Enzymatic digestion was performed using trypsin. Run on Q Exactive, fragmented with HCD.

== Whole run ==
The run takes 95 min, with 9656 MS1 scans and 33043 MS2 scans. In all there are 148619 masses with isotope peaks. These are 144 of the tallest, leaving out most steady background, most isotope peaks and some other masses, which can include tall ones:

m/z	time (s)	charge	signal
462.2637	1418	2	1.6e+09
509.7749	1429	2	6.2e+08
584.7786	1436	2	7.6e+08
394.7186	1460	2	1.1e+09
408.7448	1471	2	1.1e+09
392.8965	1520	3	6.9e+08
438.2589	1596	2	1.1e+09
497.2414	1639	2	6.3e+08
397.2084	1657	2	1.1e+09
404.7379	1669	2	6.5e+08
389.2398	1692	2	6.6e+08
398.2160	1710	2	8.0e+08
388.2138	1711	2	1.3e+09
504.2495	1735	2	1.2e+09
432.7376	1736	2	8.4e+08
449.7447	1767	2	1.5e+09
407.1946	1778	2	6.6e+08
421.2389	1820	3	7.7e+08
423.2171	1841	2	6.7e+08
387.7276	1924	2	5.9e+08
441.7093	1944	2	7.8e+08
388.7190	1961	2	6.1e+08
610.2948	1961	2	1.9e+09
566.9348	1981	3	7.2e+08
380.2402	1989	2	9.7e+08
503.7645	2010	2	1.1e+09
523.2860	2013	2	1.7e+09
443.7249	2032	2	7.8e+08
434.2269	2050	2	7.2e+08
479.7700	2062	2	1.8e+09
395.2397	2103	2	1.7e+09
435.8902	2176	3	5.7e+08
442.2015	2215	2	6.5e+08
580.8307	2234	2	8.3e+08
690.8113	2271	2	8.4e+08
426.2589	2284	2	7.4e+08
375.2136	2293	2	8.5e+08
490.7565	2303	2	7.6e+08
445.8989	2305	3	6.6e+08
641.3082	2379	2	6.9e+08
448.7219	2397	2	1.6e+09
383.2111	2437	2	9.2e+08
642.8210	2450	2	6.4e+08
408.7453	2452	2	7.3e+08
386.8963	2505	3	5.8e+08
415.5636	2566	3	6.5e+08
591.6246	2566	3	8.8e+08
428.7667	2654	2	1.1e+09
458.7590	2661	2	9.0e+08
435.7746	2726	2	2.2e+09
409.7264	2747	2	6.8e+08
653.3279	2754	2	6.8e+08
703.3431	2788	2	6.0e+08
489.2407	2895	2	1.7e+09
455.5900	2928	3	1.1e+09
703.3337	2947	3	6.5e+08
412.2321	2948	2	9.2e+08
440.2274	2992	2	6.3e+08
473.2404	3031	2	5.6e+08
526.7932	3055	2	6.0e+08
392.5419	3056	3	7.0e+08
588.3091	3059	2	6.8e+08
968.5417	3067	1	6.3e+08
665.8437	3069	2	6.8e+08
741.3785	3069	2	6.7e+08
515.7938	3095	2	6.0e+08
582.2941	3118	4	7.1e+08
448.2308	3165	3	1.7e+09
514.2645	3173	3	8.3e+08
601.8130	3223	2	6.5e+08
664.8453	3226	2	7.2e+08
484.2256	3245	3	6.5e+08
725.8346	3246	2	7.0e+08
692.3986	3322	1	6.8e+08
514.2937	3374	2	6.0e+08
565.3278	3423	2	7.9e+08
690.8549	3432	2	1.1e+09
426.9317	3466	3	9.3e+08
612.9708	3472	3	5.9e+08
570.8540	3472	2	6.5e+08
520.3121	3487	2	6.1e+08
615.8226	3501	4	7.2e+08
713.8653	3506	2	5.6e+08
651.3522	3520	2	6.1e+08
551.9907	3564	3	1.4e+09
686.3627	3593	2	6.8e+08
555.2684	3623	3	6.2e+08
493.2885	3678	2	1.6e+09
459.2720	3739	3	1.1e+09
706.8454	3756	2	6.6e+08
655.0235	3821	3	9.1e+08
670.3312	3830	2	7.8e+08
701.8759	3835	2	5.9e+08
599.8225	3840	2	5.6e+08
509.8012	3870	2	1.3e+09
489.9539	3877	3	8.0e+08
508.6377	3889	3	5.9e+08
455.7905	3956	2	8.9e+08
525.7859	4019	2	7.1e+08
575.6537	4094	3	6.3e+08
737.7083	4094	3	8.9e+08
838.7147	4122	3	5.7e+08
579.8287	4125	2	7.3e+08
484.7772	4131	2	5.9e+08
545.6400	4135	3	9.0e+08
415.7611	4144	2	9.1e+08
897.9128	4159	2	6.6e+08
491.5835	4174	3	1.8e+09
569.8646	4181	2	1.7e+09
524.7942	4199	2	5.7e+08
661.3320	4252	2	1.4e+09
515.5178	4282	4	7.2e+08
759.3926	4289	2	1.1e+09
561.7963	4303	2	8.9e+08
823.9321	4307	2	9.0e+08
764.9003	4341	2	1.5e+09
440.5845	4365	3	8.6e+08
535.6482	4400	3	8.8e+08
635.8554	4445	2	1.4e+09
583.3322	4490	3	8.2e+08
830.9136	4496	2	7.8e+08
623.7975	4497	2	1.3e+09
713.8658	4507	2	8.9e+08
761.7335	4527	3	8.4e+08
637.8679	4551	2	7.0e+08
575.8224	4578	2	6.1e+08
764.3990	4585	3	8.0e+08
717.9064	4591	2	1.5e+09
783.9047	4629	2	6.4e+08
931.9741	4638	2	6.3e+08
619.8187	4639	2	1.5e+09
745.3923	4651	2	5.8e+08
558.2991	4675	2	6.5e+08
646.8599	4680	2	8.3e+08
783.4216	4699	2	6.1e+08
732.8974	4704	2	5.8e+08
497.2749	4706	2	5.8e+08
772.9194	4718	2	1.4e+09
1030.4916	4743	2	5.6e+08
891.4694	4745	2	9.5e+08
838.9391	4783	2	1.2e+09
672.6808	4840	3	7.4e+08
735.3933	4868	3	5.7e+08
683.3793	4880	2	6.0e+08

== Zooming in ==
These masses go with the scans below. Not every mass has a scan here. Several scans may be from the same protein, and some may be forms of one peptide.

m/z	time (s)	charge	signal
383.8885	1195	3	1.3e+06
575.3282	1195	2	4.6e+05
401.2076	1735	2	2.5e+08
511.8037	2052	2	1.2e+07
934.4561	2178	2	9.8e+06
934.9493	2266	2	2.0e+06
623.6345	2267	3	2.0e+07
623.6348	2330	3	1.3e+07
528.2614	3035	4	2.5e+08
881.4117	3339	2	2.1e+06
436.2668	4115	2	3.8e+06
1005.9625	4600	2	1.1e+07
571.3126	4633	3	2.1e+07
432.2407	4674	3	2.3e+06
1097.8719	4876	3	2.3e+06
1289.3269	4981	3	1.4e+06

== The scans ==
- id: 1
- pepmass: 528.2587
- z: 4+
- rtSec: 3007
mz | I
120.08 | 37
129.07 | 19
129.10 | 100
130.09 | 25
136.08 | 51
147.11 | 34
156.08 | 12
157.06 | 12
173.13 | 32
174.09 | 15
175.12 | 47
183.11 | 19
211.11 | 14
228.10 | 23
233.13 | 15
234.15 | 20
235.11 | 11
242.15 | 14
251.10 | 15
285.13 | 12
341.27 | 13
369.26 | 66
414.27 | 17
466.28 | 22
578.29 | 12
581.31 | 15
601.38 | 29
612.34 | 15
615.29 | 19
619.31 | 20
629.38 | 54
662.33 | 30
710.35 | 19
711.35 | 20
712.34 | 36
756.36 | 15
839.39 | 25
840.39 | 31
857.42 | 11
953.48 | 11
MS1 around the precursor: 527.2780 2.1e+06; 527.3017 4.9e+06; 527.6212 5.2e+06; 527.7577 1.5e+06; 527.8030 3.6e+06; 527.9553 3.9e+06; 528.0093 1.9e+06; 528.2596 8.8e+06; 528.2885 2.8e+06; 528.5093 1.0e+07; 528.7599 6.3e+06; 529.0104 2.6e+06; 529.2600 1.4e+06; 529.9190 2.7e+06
Candidate sequences:
* NSLQIEHFFHTHGEQASK (90%)
Annotated peaks:
129.10: y1-H2O
120.08: imm(F)
147.11: y1
840.39: y8-NH3
130.09: y1-NH3
839.39: b14(2+)
619.31: y6
234.15: y2
756.36: y7
174.09: a2
857.42: y8
Probable co-eluting peptide: RLVPYLEEDYKR (3+), giving y1 175.12, b3 369.26, y3 466.28, y4 581.31, b5 629.38, y5 710.35

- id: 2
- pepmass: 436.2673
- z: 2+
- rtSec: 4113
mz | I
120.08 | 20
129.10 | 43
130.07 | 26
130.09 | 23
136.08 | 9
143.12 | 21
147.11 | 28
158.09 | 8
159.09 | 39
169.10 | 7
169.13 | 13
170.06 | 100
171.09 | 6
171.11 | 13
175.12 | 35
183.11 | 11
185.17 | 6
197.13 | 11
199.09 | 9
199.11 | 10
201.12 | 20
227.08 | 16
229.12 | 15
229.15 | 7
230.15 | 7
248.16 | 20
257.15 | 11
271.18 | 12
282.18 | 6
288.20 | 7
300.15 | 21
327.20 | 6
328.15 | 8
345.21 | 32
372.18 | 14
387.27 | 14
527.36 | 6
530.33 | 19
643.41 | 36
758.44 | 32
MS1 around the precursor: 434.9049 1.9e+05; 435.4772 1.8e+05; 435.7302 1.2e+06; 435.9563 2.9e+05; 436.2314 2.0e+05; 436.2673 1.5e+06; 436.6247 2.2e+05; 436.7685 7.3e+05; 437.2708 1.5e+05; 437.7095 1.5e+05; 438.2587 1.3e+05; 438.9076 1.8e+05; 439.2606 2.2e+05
Candidate sequences:
* EVLELLR (70%)
* another sequence or form (30%)
Annotated peaks:
643.41: y5
175.12: y1
201.12: a2
530.33: y4
229.12: b2
271.18: y2-NH3
158.09: y1-NH3
288.20: y2

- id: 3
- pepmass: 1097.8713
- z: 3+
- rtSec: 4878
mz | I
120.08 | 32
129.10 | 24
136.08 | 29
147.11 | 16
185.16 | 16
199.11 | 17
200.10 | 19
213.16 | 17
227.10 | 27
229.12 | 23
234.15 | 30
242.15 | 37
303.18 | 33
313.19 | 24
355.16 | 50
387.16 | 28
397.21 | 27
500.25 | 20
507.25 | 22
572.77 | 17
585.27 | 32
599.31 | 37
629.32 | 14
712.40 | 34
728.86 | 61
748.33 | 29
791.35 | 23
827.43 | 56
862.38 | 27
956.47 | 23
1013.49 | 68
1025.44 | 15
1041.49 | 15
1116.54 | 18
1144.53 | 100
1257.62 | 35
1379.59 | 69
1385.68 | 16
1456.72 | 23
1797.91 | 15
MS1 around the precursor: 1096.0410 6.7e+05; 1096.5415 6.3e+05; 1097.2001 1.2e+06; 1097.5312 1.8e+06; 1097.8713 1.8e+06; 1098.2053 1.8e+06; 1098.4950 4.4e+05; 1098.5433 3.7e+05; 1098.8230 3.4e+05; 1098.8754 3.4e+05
Candidate sequences:
* RDDIVLDEGMLQALVELPEQYNYGMYSK at M+2 (99%)
Annotated peaks:
1144.53: b10
1379.59: y11
1013.49: b9
728.86: b13(2+)
827.43: b7
355.16: internal PEQ
599.31: b5
242.15: internal LQ
1257.62: b11
712.40: b6
585.27: y5
234.15: y2
136.08: imm(Y)
748.33: y6
387.16: b3
862.38: y7
397.21: y3
227.10: internal PE
129.10: y1-H2O
313.19: internal LQA
1456.72: b13
956.47: b8
229.12: internal DI
507.25: b9(2+)
500.25: b4
200.10: internal QA
1116.54: a10
213.16: internal IV
199.11: y3(2+)
572.77: b10(2+)
147.11: y1
185.16: internal IV-CO
1385.68: b12
1025.44: y8
1797.91: b16
629.32: b11(2+)

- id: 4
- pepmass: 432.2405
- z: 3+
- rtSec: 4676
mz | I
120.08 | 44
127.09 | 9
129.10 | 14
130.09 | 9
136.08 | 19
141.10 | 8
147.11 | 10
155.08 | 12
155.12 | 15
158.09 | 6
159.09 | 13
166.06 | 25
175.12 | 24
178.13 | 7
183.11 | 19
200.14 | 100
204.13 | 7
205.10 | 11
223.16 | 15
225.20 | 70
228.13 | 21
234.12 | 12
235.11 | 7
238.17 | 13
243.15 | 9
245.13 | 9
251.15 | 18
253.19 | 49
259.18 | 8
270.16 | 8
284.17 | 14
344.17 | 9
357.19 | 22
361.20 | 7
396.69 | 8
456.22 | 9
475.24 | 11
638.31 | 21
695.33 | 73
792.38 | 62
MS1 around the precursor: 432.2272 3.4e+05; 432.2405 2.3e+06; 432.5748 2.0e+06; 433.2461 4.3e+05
Candidate sequences:
* (+26.02)-IIIHPGYNWR (85%)
* another sequence or form (15%)
Annotated peaks:
695.33: y5
225.20: a2
792.38: y6
253.19: b2
175.12: y1
638.31: y4
136.08: imm(Y)
251.15: internal IH
223.16: internal IH-CO
159.09: imm(W)
155.08: internal PG
475.24: y3
344.17: y2-NH3
127.09: internal PG-CO
396.69: y6(2+)
361.20: y2
158.09: y1-NH3

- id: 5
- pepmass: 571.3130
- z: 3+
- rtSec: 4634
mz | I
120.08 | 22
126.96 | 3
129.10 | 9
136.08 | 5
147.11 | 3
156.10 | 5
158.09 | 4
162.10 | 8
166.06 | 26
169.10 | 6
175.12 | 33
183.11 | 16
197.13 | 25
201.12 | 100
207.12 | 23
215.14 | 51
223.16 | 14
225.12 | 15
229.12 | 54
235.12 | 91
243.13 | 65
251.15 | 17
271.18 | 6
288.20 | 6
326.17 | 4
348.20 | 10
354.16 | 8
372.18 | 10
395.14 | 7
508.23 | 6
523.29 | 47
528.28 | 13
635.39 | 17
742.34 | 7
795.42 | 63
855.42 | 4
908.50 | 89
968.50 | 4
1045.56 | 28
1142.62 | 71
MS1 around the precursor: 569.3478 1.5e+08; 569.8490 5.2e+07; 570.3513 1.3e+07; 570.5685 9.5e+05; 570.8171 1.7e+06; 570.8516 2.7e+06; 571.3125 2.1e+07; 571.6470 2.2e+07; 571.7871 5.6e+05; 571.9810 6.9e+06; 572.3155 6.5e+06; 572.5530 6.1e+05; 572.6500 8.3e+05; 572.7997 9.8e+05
Candidate sequences:
* VELEVPHLC(+57.02)SFILR (99%)
Annotated peaks:
201.12: a2
235.12: internal PH
908.50: y7
1142.62: y9
243.13: internal EL
795.42: y6
229.12: b2
215.14: internal EL-CO
523.29: y8(2+)
175.12: y1
1045.56: y8
197.13: internal VP
207.12: internal PH-CO
120.08: imm(F)
251.15: internal HL
635.39: y5
225.12: internal EL-H2O
223.16: internal HL-CO
348.20: internal PHL
372.18: internal ELE
354.16: internal ELE-H2O
395.14: internal C(+57.02)SF
742.34: internal PHLC(+57.02)SF
508.23: internal LC(+57.02)SF
288.20: y2
271.18: y2-NH3
158.09: y1-NH3
326.17: internal EVP

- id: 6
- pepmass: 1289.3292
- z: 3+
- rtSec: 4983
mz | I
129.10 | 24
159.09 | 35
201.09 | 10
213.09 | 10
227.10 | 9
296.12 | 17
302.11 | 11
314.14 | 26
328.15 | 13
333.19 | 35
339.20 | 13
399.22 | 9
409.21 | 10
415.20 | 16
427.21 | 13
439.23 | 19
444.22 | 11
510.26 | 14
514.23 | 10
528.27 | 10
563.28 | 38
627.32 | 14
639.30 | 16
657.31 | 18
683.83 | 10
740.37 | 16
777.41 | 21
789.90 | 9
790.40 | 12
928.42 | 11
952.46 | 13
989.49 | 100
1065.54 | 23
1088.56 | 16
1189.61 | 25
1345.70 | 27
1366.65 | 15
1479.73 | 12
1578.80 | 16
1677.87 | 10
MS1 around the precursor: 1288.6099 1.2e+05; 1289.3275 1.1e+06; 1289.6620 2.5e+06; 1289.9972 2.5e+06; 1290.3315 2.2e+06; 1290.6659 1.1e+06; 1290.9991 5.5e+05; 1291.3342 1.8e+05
Candidate sequences:
* KYFPETWIWDLVVVDSSGVAEVGVTVPDTITEWK (90%)
Annotated peaks:
989.49: y8
563.28: y4
159.09: imm(W)
333.19: y2
1345.70: y12
314.14: internal PDT
1189.61: y10
129.10: y1-H2O
1065.54: b8
777.41: y6
439.23: b3
657.31: internal PDTITE
296.12: internal PDT-H2O
415.20: internal IWD
1578.80: b12
1088.56: y9
740.37: b11(2+)
1366.65: b10
627.32: internal PETWI
952.46: b7
328.15: internal PET
1479.73: b11
790.40: b12(2+) M+1
444.22: y3-H2O
528.27: internal PDTIT
201.09: internal AE
683.83: b10(2+)
514.23: internal PETW
213.09: internal PD
1677.87: b13
789.90: b12(2+)
227.10: internal PE
399.22: internal VAEV

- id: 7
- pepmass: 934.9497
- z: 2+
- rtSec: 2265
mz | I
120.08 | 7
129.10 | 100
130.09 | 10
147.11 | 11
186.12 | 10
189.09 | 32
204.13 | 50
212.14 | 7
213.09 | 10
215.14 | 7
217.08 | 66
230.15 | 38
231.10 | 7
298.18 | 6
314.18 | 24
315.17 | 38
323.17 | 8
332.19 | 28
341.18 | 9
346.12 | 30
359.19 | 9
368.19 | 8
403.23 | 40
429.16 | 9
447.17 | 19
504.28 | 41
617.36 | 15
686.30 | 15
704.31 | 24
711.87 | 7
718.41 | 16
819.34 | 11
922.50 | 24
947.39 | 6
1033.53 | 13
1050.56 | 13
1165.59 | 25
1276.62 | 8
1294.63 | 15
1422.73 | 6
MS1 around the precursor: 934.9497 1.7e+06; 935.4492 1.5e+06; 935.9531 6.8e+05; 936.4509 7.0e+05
Candidate sequences:
* SEETKEN(+0.98)QGFTLTAQGK (99%)
Annotated peaks:
129.10: y1-H2O
217.08: b2
204.13: y2
504.28: y5
403.23: y4
315.17: y3-NH3
230.15: internal TK
189.09: a2
346.12: b3
332.19: y3
1165.59: y11
314.18: y3-H2O
704.31: b6
922.50: y9
447.17: b4
718.41: y7
617.36: y6
1294.63: y12
686.30: b6-H2O
1050.56: y10
1033.53: y10-NH3
147.11: y1
819.34: b7
130.09: y1-NH3
213.09: internal ET-H2O
186.12: y2-H2O
341.18: internal ETK-H2O
429.16: b4-H2O
359.19: internal ETK
1276.62: y12-H2O
212.14: internal TK-H2O
711.87: y13(2+)
231.10: internal ET
215.14: internal TL
120.08: imm(F)
1422.73: y13
947.39: b8

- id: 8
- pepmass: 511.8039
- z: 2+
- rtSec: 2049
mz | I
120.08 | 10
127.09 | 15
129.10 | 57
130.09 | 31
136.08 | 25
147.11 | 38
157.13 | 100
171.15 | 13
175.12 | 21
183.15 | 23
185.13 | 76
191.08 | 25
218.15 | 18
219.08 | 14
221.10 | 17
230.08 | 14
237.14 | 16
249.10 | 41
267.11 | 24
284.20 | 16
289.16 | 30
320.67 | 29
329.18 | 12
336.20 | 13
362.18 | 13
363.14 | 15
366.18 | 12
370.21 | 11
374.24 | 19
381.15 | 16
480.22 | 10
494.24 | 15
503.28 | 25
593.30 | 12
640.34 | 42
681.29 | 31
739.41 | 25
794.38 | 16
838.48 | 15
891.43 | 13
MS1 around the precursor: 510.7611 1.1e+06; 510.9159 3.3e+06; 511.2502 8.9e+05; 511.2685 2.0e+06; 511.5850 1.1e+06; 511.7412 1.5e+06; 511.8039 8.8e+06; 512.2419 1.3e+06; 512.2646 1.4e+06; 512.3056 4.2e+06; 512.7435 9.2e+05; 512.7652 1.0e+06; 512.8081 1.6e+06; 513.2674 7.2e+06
Candidate sequences:
* ALVVHENLK (99%)
Annotated peaks:
157.13: a2
185.13: b2
129.10: y1-H2O
640.34: y5
249.10: internal HE-H2O
147.11: y1
130.09: y1-NH3
320.67: y5(2+)
739.41: y6
503.28: y4
267.11: internal HE
374.24: y3
284.20: b3
381.15: internal HEN
237.14: internal VH
494.24: internal HENL
838.48: y7
363.14: internal HEN-H2O
336.20: internal VVH
366.18: internal VHE
370.21: y6(2+)
480.22: internal VHEN

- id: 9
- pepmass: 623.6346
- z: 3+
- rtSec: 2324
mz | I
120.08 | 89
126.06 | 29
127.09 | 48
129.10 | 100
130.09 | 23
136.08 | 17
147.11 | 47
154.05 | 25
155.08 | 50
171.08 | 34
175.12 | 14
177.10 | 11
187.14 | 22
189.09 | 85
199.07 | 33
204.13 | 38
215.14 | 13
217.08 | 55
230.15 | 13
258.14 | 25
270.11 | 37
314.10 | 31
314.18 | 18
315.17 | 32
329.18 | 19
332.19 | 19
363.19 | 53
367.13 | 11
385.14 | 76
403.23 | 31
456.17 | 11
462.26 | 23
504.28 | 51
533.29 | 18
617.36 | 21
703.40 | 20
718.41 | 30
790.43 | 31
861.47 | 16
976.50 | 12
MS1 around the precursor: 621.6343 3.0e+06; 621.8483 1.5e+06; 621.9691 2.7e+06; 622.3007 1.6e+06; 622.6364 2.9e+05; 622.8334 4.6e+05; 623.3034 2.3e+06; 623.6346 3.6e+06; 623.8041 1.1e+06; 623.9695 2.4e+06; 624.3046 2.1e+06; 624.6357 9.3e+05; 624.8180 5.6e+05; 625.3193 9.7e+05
Same neutral mass as scan 7, at another charge. Recurring here: that scan's b2, y1, y2, y3, y4, y5, y6 and y7.
Candidate sequences:
* SEETKEN(+0.98)QGFTLTAQGK (70%)
* SEETKENQ(+0.98)GFTLTAQGK (20%)
Positional isomers that this scan does not fully resolve.
Annotated peaks (best match):
129.10: y1-H2O
120.08: imm(F)
189.09: a2
217.08: b2
504.28: y5
147.11: y1
204.13: y2
199.07: b2-H2O
315.17: y3-NH3
403.23: y4
718.41: y7
258.14: internal KE
130.09: y1-NH3
187.14: internal TL-CO
617.36: y6
332.19: y3
314.18: y3-H2O
230.15: internal TK
215.14: internal TL

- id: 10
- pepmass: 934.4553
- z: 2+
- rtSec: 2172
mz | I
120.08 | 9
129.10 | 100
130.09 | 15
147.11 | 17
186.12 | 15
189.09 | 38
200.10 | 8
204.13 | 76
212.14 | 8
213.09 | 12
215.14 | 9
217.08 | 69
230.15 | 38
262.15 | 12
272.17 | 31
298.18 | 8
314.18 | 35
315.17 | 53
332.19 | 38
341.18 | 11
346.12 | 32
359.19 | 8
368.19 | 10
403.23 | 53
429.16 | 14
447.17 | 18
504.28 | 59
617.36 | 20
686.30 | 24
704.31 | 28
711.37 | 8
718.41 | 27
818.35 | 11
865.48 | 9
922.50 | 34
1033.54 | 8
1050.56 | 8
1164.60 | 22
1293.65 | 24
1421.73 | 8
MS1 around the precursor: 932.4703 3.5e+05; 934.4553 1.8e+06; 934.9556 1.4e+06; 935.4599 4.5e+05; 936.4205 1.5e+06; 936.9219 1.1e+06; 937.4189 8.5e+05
Compared with scan 7, the neutral mass is about 0.99 Da lighter. The peaks in common include scan 7's y2, y3, y4, y5, y6, y7, y9 and y10. Moved by the same mass, divided by the ion's charge: that scan's b7 to 818.35, y11 to 1164.60, y12 to 1293.65, y13 to 1421.73, y13(2+) to 711.37.
Candidate sequences:
* SEETKENQGFTLTAQGK (99%)
Annotated peaks:
129.10: y1-H2O
204.13: y2
217.08: b2
504.28: y5
403.23: y4
315.17: y3-NH3
230.15: internal TK
332.19: y3
189.09: a2
314.18: y3-H2O
922.50: y9
346.12: b3
704.31: b6
718.41: y7
686.30: b6-H2O
1293.65: y12
1164.60: y11
617.36: y6
447.17: b4
147.11: y1
186.12: y2-H2O
130.09: y1-NH3
429.16: b4-H2O
341.18: internal ETK-H2O
818.35: b7
865.48: y8
120.08: imm(F)
215.14: internal TL
359.19: internal ETK
1050.56: y10
1421.73: y13
200.10: internal AQ
212.14: internal TK-H2O
1033.54: y10-NH3
711.37: y13(2+)

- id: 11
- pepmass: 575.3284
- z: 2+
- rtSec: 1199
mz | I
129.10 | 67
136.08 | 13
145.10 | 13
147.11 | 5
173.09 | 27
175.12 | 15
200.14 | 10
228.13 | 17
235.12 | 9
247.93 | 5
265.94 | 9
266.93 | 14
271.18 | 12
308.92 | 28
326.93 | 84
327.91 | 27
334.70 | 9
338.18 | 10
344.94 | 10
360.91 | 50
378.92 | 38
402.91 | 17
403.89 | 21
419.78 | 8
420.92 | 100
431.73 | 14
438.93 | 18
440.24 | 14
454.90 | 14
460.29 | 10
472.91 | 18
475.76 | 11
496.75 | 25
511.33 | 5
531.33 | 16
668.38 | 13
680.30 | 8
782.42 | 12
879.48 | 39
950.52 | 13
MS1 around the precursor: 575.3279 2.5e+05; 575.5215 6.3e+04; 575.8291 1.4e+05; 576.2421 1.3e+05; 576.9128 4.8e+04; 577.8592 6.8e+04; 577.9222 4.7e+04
Candidate sequences:
* AKAPNHAVVSR (99%)
Annotated peaks:
879.48: y8
531.33: y5
175.12: y1
440.24: y8(2+)
431.73: y8-NH3(2+)
668.38: y6
950.52: y9
782.42: y7
271.18: b3
475.76: y9(2+)
200.14: b2
460.29: y4
334.70: y6(2+)

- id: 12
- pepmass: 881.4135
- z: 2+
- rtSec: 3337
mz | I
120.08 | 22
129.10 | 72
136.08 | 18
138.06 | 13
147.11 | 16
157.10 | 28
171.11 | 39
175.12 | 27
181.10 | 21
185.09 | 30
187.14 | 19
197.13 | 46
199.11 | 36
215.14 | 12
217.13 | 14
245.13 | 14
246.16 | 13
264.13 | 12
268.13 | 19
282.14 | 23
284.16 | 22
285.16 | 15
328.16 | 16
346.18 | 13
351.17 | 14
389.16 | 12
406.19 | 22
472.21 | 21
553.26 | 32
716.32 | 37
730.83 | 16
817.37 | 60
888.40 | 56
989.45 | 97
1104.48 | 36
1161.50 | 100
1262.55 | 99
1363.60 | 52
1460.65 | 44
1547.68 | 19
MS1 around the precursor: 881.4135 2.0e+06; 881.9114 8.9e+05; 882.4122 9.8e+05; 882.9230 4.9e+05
Candidate sequences:
* ITSPTTGDTATYFC(+57.02)AR (75%)
* another sequence or form (25%)
Annotated peaks:
1161.50: y10
1262.55: y11
989.45: y8
817.37: y6
888.40: y7
1363.60: y12
197.13: b2-H2O
1460.65: y13
171.11: internal PT-CO
716.32: y5
199.11: internal PT
1104.48: y9
553.26: y4
185.09: internal SP
157.10: internal SP-CO
175.12: y1
406.19: y3
284.16: b3-H2O
120.08: imm(F)
181.10: internal PT-H2O
472.21: internal PTTGD
187.14: a2
1547.68: y14
136.08: imm(Y)
730.83: y13(2+)
246.16: y2
389.16: y3-NH3
215.14: b2

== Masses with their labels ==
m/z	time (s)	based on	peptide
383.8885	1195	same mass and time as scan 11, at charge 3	AKAPNHAVVSR
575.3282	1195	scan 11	AKAPNHAVVSR
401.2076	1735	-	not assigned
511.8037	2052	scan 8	ALVVHENLK
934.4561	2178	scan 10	SEETKENQGFTLTAQGK
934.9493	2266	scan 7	SEETKEN(+0.98)QGFTLTAQGK
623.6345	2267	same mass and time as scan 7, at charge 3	SEETKEN(+0.98)QGFTLTAQGK
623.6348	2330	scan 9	SEETKEN(+0.98)QGFTLTAQGK (site uncertain)
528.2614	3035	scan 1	NSLQIEHFFHTHGEQASK
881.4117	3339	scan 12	ITSPTTGDTATYFC(+57.02)AR (uncertain)
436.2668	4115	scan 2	EVLELLR (uncertain)
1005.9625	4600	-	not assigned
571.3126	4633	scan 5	VELEVPHLC(+57.02)SFILR
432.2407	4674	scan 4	(+26.02)-IIIHPGYNWR
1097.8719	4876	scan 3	RDDIVLDEGMLQALVELPEQYNYGMYSK at M+2
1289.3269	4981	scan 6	KYFPETWIWDLVVVDSSGVAEVGVTVPDTITEWK